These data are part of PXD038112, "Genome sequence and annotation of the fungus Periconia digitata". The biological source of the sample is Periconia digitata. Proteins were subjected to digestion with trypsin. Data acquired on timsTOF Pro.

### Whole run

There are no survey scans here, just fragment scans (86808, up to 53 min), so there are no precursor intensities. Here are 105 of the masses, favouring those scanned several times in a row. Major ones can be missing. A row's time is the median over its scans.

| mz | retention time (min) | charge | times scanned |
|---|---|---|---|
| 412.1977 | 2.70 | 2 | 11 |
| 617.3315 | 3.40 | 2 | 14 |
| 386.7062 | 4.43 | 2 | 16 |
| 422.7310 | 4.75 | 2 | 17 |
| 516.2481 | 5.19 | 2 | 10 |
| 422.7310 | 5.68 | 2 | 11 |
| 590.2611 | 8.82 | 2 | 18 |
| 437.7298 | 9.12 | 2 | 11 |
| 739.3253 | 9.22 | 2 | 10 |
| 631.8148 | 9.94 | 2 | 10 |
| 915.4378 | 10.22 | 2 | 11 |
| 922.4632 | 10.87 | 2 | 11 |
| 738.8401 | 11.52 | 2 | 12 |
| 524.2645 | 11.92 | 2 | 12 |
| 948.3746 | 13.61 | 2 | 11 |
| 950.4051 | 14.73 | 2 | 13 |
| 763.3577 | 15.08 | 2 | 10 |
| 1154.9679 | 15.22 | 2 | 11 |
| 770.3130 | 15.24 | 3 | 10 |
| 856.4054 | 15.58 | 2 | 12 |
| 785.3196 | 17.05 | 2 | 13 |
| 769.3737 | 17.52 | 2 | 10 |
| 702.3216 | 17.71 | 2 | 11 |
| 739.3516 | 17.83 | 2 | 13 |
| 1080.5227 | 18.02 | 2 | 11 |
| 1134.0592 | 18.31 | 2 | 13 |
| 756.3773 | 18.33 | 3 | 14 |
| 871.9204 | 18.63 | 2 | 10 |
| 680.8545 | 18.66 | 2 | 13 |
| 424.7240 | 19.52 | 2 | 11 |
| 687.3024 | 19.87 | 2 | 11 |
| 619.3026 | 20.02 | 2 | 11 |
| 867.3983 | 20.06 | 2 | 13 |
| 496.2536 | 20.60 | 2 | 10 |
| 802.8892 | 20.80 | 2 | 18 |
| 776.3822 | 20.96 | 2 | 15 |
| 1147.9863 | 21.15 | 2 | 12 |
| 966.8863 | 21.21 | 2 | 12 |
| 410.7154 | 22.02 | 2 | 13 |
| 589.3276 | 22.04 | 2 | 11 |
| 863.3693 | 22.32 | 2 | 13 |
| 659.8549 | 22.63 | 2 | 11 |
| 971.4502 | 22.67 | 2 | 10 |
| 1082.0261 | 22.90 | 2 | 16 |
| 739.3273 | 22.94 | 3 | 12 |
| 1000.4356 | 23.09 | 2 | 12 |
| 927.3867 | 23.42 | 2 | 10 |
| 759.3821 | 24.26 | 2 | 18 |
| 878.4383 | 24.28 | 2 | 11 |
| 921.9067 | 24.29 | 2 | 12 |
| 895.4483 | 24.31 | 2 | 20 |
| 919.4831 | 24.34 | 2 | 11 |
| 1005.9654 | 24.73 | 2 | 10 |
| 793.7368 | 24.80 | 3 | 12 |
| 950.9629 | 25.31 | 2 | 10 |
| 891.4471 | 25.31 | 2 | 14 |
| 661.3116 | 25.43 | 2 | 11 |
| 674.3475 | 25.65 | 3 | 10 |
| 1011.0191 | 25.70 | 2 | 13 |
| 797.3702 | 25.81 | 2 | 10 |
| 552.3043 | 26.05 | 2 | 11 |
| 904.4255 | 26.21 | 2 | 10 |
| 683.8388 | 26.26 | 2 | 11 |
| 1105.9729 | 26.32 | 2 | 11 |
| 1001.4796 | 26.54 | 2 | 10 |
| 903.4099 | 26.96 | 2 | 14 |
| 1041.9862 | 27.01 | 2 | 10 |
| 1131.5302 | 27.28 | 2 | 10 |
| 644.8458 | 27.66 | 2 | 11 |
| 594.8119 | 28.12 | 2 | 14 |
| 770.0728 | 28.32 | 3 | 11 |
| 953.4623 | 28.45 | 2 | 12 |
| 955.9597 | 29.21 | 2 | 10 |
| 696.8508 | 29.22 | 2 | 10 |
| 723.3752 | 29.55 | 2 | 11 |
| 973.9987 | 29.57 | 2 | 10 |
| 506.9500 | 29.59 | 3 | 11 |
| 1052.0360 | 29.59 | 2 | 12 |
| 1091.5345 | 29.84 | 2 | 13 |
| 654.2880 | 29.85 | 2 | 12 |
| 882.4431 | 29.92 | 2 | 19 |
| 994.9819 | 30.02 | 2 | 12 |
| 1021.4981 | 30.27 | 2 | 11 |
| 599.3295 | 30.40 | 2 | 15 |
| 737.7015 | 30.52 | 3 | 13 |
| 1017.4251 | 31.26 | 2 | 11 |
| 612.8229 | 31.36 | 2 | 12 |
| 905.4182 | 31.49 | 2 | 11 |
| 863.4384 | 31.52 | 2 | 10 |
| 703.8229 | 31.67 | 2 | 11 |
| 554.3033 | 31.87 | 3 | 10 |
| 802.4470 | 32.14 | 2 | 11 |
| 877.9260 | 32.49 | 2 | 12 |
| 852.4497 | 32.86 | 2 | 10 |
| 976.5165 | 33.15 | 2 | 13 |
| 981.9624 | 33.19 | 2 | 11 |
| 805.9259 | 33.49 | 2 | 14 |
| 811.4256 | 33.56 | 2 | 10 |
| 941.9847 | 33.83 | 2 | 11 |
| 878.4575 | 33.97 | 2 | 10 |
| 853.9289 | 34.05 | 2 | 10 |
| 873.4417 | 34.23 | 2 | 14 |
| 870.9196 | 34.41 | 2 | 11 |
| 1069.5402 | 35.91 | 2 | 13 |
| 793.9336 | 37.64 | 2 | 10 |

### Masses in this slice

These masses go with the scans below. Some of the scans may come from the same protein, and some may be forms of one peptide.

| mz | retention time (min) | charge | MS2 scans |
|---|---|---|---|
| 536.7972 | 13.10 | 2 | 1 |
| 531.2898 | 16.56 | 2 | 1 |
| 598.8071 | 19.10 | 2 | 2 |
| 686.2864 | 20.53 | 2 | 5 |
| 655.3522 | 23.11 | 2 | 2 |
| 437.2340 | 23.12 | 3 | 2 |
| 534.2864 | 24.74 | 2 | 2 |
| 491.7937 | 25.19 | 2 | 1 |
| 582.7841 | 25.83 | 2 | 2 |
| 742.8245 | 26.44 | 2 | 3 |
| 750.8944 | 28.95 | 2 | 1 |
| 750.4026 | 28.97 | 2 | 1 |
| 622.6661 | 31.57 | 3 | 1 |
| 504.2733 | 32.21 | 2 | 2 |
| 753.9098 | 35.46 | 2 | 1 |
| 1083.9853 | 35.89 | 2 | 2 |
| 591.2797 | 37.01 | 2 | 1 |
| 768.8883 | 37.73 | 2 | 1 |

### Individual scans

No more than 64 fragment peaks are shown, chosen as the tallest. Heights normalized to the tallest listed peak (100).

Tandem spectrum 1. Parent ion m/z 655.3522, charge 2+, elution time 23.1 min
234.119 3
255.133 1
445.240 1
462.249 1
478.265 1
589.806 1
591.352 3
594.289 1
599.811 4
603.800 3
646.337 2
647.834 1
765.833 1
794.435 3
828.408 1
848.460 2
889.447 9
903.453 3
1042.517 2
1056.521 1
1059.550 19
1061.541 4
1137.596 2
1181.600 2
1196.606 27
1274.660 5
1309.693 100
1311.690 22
Possible peptides:
* IHGLGLQEVGMR, strong
Source protein: Uncharacterized protein (PDIGIT_LOCUS14485, A0A9W4UT07)
Ion assignments:
462.249	y4
889.447	y8
445.240	y8^2
1059.550	y10
1196.606	y11
478.265	b5
591.352	b6
848.460	b8
1042.517	y10-17
589.806	y11-18^2
646.337	precursor-18^2
1309.693	precursor

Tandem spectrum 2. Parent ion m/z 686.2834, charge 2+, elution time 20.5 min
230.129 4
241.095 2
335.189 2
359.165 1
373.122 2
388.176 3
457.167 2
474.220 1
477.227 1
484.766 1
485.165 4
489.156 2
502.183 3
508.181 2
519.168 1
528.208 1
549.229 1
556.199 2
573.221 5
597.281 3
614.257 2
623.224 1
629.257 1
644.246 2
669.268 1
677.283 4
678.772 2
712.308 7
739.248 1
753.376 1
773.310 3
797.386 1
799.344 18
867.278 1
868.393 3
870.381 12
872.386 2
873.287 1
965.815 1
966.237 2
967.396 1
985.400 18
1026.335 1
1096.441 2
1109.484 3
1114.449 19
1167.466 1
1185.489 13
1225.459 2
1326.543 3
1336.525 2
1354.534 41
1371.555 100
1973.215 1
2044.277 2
Possible peptides:
* WAEDASDDFSTK, very strong
Source protein: Uncharacterized protein (PDIGIT_LOCUS14485, A0A9W4UT07)
Ion assignments:
335.189	y3
597.281	y5
712.308	y6
799.344	y7
870.381	y8
985.400	y9
1114.449	y10
1185.489	y11
502.183	b4
573.221	b5
1225.459	b11
967.396	y9-18
1096.441	y10-18
1167.466	y11-18
230.129	a2
359.165	a3
677.283	precursor-18^2
1371.555	precursor

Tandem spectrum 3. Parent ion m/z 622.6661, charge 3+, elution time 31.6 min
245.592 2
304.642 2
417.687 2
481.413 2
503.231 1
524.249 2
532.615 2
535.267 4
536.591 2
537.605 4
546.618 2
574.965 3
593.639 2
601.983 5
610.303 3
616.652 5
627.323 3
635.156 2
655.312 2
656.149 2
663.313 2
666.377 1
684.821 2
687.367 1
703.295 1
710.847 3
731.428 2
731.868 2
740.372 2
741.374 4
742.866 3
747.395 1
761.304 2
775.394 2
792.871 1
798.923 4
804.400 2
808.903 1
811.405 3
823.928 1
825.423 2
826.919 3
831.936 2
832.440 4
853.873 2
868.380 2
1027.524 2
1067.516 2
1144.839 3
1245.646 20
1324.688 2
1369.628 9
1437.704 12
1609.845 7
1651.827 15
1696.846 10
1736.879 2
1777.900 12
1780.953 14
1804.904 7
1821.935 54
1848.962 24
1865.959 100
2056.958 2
Possible peptides: unidentified

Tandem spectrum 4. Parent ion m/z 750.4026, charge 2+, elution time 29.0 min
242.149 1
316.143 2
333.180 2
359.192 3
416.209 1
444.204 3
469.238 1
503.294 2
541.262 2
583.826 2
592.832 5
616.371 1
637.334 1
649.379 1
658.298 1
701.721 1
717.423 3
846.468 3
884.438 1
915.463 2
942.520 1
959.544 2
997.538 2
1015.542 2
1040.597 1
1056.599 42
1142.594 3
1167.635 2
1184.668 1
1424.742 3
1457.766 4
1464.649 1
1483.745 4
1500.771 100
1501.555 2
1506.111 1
Possible peptides:
* SDLQPIETIQTVR, very strong
Source protein: DNA-directed RNA polymerase subunit (PDIGIT_LOCUS12907, A0A9W4UQ05)
Ion assignments:
503.294	y4
616.371	y5
717.423	y6
846.468	y7
959.544	y8
1056.599	y9
1184.668	y10
592.832	y10^2
649.379	y11^2
444.204	b4
541.262	b5
884.438	b8
997.538	b9
942.520	y8-17
1167.635	y10-17
583.826	y10-18^2

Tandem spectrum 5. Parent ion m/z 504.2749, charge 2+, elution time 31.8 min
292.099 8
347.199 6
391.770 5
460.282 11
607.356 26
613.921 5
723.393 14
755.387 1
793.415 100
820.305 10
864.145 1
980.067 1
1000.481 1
Possible peptides:
* TLADFLATR, very strong
Source protein: Ribosomal protein S15 (PDIGIT_LOCUS7244, A0A9W4XMR9)
Ion assignments:
347.199	y3
460.282	y4
607.356	y5
793.415	y7

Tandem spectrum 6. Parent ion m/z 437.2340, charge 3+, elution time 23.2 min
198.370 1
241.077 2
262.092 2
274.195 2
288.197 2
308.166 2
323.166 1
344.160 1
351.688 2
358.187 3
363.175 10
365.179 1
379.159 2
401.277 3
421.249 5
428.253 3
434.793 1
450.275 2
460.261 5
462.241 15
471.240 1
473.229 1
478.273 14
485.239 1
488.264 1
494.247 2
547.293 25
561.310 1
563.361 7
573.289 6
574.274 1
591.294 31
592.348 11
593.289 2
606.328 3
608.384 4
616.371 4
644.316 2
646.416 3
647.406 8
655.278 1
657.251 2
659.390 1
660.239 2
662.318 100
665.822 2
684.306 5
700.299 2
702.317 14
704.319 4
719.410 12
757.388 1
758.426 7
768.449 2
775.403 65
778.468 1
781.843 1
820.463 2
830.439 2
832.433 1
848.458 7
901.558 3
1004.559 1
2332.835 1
The same neutral mass as scan 1, in a different charge state and at about the same time. Shared peaks include scan 1's b5, b8 and y4.
Possible peptides:
* IHGLGLQEVGMR, very strong
Source protein: Uncharacterized protein (PDIGIT_LOCUS14485, A0A9W4UT07)
Ion assignments:
363.175	y3
462.241	y4
591.294	y5
832.433	y7
308.166	b3
421.249	b4
478.273	b5
719.410	b7
848.458	b8
1004.559	b10
573.289	y5-18
574.274	y5-17
702.317	y6-17
460.261	b5-18
830.439	b8-18
450.275	a5
820.463	a8

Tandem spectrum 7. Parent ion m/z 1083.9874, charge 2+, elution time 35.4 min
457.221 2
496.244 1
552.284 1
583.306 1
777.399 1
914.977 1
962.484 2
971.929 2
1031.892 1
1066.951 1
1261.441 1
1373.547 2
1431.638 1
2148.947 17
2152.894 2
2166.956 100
Possible peptides:
* QPILDDIIDDDDSDTYSAR, weak
Source protein: Uncharacterized protein (PDIGIT_LOCUS14485, A0A9W4UT07), if the peptide is right
Ion assignments:
496.244	y4
777.399	b7-18
2166.956	precursor

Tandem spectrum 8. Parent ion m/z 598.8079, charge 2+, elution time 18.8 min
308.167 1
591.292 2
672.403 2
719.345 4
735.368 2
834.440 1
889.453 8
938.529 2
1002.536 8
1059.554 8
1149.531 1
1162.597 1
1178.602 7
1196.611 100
Relative to scan 6, the neutral mass is about 113.08 Da lighter. Shared peaks include that scan's y5. Moved by the same mass: that scan's b4 to 308.167 (b3 here), b8 to 735.368 (b7 here), y7 to 719.345 (y6 here).
Possible peptides:
* HGLGLQEVGMR, very strong
Source protein: Uncharacterized protein (PDIGIT_LOCUS14485, A0A9W4UT07)
Ion assignments:
591.292	y5
719.345	y6
889.453	y8
1002.536	y9
1059.554	y10
308.167	b3
735.368	b7
834.440	b8
1196.611	precursor

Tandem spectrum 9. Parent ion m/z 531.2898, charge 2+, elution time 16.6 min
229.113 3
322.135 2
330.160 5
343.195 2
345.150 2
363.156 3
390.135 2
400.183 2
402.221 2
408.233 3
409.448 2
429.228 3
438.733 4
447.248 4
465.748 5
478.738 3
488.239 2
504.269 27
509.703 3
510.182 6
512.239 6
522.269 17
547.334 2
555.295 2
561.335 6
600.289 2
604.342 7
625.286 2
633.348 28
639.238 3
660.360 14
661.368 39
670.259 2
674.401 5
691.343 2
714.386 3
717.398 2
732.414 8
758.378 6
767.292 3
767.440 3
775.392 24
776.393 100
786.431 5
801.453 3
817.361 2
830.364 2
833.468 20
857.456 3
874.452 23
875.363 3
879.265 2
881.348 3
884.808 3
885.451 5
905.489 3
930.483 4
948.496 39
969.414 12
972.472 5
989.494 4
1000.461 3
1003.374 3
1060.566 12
Possible peptides:
* IDTVSVSVNK, strong
Source protein: DNA-directed RNA polymerase subunit (PDIGIT_LOCUS12907, A0A9W4UQ05)
Ion assignments:
447.248	y4
633.348	y6
732.414	y7
833.468	y8
948.496	y9
229.113	b2
330.160	b3
429.228	b4
343.195	y3-17
408.233	y8-18^2
930.483	y9-18
465.748	y9-18^2

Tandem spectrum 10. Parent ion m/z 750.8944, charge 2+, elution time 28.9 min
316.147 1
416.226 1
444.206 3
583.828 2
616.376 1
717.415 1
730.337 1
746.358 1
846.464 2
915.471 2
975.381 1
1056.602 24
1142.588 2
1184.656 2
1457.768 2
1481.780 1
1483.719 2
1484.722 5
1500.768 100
Possible peptides:
* SDLQPIETIQTVR at M+1, strong
Source protein: DNA-directed RNA polymerase subunit (PDIGIT_LOCUS12907, A0A9W4UQ05)
Ion assignments:
616.376	y5
717.415	y6
846.464	y7
1056.602	y9
1184.656	y10
316.147	b3
444.206	b4
583.828	y10-18^2

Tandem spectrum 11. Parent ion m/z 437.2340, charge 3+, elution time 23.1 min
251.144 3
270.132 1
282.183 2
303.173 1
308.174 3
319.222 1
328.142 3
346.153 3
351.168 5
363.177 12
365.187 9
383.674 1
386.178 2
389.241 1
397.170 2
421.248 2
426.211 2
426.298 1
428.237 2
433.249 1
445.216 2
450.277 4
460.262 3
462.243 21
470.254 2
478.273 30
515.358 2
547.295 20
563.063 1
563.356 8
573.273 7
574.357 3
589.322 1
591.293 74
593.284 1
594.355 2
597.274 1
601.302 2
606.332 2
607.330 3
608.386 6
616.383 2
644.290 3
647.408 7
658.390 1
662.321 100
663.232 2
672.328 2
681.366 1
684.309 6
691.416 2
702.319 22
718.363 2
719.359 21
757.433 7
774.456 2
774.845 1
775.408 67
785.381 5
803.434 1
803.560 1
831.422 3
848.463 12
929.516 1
Same precursor as scan 6 and at about the same time. Recurring here: that scan's b3, b4, b5, b8, y3, y4 and y5.
Possible peptides:
* IHGLGLQEVGMR, very strong
Source protein: Uncharacterized protein (PDIGIT_LOCUS14485, A0A9W4UT07)
Ion assignments:
363.177	y3
462.243	y4
591.293	y5
719.359	y6
308.174	b3
421.248	b4
478.273	b5
848.463	b8
346.153	y3-17
445.216	y4-17
573.273	y5-18
702.319	y6-17
351.168	y6-18^2
460.262	b5-18
831.422	b8-17
929.516	b9-18
450.277	a5

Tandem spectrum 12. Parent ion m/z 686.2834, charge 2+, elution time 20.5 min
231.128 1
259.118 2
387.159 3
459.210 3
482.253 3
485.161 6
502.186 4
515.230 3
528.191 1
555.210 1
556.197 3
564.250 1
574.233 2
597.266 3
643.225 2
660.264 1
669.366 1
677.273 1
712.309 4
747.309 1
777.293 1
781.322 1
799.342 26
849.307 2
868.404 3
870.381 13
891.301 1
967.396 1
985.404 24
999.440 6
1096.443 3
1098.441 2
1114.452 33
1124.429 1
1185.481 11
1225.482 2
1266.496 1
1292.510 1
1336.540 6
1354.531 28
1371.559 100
The same precursor as scan 2 and at about the same time. Shared peaks include scan 2's b4, b11, y6, y7, y8, y9, y10 and y11.
Possible peptides:
* WAEDASDDFSTK, very strong
Source protein: Uncharacterized protein (PDIGIT_LOCUS14485, A0A9W4UT07)
Ion assignments:
482.253	y4
712.309	y6
799.342	y7
870.381	y8
985.404	y9
1114.452	y10
1185.481	y11
387.159	b3
502.186	b4
660.264	b6
1124.429	b10
1225.482	b11
231.128	y2-17
781.322	y7-18
967.396	y9-18
1096.443	y10-18
555.210	b5-18
677.273	precursor-18^2
1371.559	precursor

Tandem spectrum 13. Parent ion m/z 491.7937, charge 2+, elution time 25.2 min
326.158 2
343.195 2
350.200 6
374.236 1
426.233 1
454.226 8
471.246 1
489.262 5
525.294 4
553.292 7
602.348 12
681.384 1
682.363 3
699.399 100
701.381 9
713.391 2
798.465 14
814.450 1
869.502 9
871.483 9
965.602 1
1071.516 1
Possible peptides:
* LAVPLDQVK, very strong
Source protein: Ribosomal protein S15 (PDIGIT_LOCUS7244, A0A9W4XMR9)
Ion assignments:
374.236	y3
489.262	y4
602.348	y5
699.399	y6
350.200	y6^2
798.465	y7
869.502	y8
681.384	y6-18
454.226	internal PLDQ
553.292	internal PLDQV

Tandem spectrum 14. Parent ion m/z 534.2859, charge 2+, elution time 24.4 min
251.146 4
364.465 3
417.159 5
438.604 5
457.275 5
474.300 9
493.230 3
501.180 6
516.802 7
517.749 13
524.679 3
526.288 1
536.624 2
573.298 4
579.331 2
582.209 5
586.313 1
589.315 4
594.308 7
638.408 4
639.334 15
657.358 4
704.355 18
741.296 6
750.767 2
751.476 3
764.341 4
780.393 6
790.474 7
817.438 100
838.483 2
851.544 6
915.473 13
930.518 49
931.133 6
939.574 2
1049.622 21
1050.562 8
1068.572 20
Possible peptides:
* HLLDDVSLR, moderate
Source protein: DNA-directed RNA polymerase subunit (PDIGIT_LOCUS12907, A0A9W4UQ05), if the peptide is right
Ion assignments:
474.300	y4
704.355	y6
817.438	y7
930.518	y8
251.146	b2
780.393	b7
457.275	y4-17
417.159	internal DDVS

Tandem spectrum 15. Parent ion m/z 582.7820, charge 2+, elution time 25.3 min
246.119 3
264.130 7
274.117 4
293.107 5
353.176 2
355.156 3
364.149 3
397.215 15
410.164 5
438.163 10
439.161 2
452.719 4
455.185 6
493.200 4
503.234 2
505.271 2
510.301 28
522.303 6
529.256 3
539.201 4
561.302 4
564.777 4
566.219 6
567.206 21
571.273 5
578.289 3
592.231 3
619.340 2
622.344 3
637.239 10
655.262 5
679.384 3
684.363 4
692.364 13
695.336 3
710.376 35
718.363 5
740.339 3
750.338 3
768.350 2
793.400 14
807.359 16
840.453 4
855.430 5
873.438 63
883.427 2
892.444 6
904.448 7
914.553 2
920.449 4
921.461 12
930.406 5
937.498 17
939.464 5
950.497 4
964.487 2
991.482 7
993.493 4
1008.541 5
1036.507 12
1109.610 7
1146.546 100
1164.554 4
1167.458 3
Possible peptides:
* QYYEAIGLAH, very strong
Source protein: Uncharacterized protein (PDIGIT_LOCUS14485, A0A9W4UT07)
Ion assignments:
397.215	y4
510.301	y5
710.376	y7
873.438	y8
1036.507	y9
455.185	b3
655.262	b5
768.350	b6
692.364	y7-18
855.430	y8-18
274.117	b2-18
438.163	b3-17
566.219	b4-18
567.206	b4-17
750.338	b6-18
807.359	b7-18
920.449	b8-18
991.482	b9-18
264.130	a2
1164.554	precursor
364.149	internal YEA

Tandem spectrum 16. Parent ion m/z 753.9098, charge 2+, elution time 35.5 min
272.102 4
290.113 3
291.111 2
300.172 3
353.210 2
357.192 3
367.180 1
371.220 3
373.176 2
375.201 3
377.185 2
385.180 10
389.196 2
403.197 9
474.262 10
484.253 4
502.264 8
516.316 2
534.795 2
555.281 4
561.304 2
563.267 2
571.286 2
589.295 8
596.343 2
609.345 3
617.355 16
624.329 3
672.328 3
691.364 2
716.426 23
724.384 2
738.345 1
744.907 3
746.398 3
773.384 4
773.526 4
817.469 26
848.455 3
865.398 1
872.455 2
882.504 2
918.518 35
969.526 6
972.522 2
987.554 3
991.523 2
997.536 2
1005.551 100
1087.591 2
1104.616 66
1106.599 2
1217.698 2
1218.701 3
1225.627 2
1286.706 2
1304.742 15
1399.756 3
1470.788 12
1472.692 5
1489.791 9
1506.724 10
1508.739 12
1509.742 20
Possible peptides:
* AMSIVSTTVTELVR, very strong
Source protein: Uncharacterized protein (PDIGIT_LOCUS14485, A0A9W4UT07)
Ion assignments:
617.355	y5
716.426	y6
817.469	y7
918.518	y8
1005.551	y9
1104.616	y10
1217.698	y11
1304.742	y12
290.113	b3
403.197	b4
502.264	b5
589.295	b6
1087.591	y10-17
272.102	b3-18
484.253	b5-18
571.286	b6-18
672.328	b7-18
773.384	b8-18
872.455	b9-18
375.201	a4
561.304	a6
744.907	precursor-18^2
1218.701	y11+i

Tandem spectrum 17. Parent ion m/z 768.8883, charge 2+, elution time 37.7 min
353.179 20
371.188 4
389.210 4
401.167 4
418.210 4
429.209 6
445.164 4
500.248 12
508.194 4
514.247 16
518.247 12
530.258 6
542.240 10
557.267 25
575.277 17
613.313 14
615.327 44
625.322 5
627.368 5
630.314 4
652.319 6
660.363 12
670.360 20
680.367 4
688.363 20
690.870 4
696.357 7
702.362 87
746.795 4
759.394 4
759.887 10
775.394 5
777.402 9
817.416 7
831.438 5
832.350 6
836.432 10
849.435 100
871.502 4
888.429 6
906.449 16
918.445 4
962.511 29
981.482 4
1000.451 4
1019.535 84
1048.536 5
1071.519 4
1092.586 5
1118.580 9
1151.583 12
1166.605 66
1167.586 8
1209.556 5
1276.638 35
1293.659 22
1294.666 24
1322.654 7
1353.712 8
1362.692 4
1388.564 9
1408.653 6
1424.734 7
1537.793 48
Possible peptides:
* EIQFGLFSPEEIK, very strong
Source protein: DNA-directed RNA polymerase subunit (PDIGIT_LOCUS12907, A0A9W4UQ05)
Ion assignments:
615.327	y5
702.362	y6
849.435	y7
962.511	y8
1166.605	y10
1294.666	y11
371.188	b3
575.277	b5
688.363	b6
1019.535	b9
831.438	y7-18
1276.638	y11-18
353.179	b3-18
500.248	b4-18
557.267	b5-18
670.360	b6-18
817.416	b7-18
660.363	a6
759.887	precursor-18^2

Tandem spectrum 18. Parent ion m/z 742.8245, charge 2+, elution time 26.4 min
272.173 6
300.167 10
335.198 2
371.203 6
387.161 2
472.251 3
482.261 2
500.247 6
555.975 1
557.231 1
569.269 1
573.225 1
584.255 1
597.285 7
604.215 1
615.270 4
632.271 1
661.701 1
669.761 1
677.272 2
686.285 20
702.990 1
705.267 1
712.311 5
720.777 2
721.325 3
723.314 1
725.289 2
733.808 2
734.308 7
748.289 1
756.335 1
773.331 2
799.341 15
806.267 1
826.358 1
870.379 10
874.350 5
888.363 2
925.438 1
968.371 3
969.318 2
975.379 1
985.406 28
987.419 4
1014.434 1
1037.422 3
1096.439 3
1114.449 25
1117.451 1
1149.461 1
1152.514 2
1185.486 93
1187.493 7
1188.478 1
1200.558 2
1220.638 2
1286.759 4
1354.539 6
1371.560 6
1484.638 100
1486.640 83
Relative to scan 2, the neutral mass is about 113.08 Da heavier. Recurring here: scan 2's y5, y6, y7, y8, y9, y10 and y11. Moved by the same mass: that scan's b4 to 615.270 (b5 here).
Possible peptides:
* IWAEDASDDFSTK, very strong
Source protein: Uncharacterized protein (PDIGIT_LOCUS14485, A0A9W4UT07)
Ion assignments:
482.261	y4
597.285	y5
712.311	y6
799.341	y7
870.379	y8
985.406	y9
1114.449	y10
1185.486	y11
1371.560	y12
686.285	y12^2
300.167	b2
371.203	b3
500.247	b4
615.270	b5
888.363	b8
968.371	y9-17
1096.439	y10-18
1354.539	y12-17
677.272	y12-18^2
272.173	a2
472.251	a4
734.308	precursor-17^2
1484.638	precursor
387.161	internal WAE

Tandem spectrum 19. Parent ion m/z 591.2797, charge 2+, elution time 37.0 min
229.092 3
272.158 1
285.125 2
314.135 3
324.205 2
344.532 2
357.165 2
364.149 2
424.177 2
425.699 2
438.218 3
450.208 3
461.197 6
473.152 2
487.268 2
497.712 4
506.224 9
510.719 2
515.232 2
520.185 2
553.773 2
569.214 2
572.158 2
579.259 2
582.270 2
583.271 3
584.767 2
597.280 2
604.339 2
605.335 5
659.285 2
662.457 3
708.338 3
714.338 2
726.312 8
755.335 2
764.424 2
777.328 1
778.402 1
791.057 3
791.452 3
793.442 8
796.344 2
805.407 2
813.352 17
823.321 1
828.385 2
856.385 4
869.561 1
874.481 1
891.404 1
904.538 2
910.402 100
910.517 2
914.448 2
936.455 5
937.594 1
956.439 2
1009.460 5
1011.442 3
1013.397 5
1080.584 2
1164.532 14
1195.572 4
Possible peptides:
* GLTPSEFFFH, very strong
Source protein: DNA-directed RNA polymerase subunit (PDIGIT_LOCUS12907, A0A9W4UQ05)
Ion assignments:
450.208	y3
597.280	y4
726.312	y5
813.352	y6
910.402	y7
1011.442	y8
506.224	y8^2
272.158	b3
553.773	y9-18^2
714.338	b7-18
582.270	precursor-18^2
364.149	internal SEF
461.197	internal PSEF
755.335	internal PSEFFF

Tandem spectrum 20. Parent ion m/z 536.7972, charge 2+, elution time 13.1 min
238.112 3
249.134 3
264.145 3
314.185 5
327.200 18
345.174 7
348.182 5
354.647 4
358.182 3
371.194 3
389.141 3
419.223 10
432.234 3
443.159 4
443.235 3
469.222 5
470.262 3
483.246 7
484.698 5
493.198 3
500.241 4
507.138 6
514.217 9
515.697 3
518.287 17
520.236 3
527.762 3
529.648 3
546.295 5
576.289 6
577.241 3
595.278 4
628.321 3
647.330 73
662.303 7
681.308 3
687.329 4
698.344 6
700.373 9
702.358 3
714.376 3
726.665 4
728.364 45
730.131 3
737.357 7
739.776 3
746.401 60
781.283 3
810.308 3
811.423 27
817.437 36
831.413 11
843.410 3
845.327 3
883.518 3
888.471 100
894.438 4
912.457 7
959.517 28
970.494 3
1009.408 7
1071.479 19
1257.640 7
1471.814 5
Possible peptides:
* LAAAVEVANSK, very strong
Source protein: Uncharacterized protein (PDIGIT_LOCUS14485, A0A9W4UT07)
Ion assignments:
348.182	y3
419.223	y4
518.287	y5
647.330	y6
746.401	y7
817.437	y8
888.471	y9
959.517	y10
327.200	b4

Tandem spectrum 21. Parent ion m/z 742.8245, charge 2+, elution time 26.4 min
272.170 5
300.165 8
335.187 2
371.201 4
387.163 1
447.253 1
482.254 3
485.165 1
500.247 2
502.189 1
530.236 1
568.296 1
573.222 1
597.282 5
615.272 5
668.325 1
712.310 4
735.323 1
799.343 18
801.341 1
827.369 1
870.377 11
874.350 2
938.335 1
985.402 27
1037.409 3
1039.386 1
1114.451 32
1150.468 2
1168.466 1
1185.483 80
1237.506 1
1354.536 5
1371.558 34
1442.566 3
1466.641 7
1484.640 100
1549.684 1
The same precursor as scan 18 and at about the same time. The peaks in common include that scan's y5, y6, y7, y8, y9, y10, y11 and y12.
Possible peptides:
* IWAEDASDDFSTK, very strong
Source protein: Uncharacterized protein (PDIGIT_LOCUS14485, A0A9W4UT07)
Ion assignments:
335.187	y3
482.254	y4
597.282	y5
712.310	y6
799.343	y7
870.377	y8
985.402	y9
1114.451	y10
1185.483	y11
1371.558	y12
300.165	b2
371.201	b3
500.247	b4
615.272	b5
1150.468	b10
1237.506	b11
1168.466	y11-17
1354.536	y12-17
272.170	a2
1484.640	precursor
387.163	internal WAE
502.189	internal WAED

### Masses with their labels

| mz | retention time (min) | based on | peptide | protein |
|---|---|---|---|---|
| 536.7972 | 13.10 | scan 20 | LAAAVEVANSK | Uncharacterized protein (A0A9W4UT07) |
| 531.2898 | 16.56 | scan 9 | IDTVSVSVNK | DNA-directed RNA polymerase subunit (A0A9W4UQ05) |
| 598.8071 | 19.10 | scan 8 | HGLGLQEVGMR | Uncharacterized protein (A0A9W4UT07) |
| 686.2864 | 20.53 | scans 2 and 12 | WAEDASDDFSTK | Uncharacterized protein (A0A9W4UT07) |
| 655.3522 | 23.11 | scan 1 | IHGLGLQEVGMR | Uncharacterized protein (A0A9W4UT07) |
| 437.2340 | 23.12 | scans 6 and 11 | IHGLGLQEVGMR | Uncharacterized protein (A0A9W4UT07) |
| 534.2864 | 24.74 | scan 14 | HLLDDVSLR (uncertain) | DNA-directed RNA polymerase subunit (A0A9W4UQ05), if the peptide is right |
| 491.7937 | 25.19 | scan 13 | LAVPLDQVK | Ribosomal protein S15 (A0A9W4XMR9) |
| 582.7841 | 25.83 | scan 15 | QYYEAIGLAH | Uncharacterized protein (A0A9W4UT07) |
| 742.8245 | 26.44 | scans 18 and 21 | IWAEDASDDFSTK | Uncharacterized protein (A0A9W4UT07) |
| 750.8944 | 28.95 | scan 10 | SDLQPIETIQTVR at M+1 | DNA-directed RNA polymerase subunit (A0A9W4UQ05) |
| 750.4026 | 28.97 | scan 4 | SDLQPIETIQTVR | DNA-directed RNA polymerase subunit (A0A9W4UQ05) |
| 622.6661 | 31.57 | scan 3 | not assigned | - |
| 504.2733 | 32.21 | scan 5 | TLADFLATR | Ribosomal protein S15 (A0A9W4XMR9) |
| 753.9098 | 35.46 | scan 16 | AMSIVSTTVTELVR | Uncharacterized protein (A0A9W4UT07) |
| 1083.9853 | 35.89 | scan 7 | QPILDDIIDDDDSDTYSAR (only a guess) | Uncharacterized protein (A0A9W4UT07), if the peptide is right |
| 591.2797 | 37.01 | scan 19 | GLTPSEFFFH | DNA-directed RNA polymerase subunit (A0A9W4UQ05) |
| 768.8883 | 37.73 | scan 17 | EIQFGLFSPEEIK | DNA-directed RNA polymerase subunit (A0A9W4UQ05) |

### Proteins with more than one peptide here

- Scans 1, 2, 6, 8, 11, 12, 15, 16, 18, 20 and 21: 7 peptides of Uncharacterized protein (PDIGIT_LOCUS14485, A0A9W4UT07). These scans cover residues 502-513, 566-579, 588-600, 991-1000 and 1361-1371 of its 1405 residues. Scan 7 may belong here too.
- Scans 4, 9, 10, 17 and 19: 4 peptides of DNA-directed RNA polymerase subunit (PDIGIT_LOCUS12907, A0A9W4UQ05). These scans cover residues 18-30, 816-825, 892-901 and 988-1000 of its 1751 residues. Scan 14 may belong here too.
- Scans 5 and 13: 2 peptides of Ribosomal protein S15 (PDIGIT_LOCUS7244, A0A9W4XMR9). These scans cover residues 131-139 and 273-281 of its 336 residues.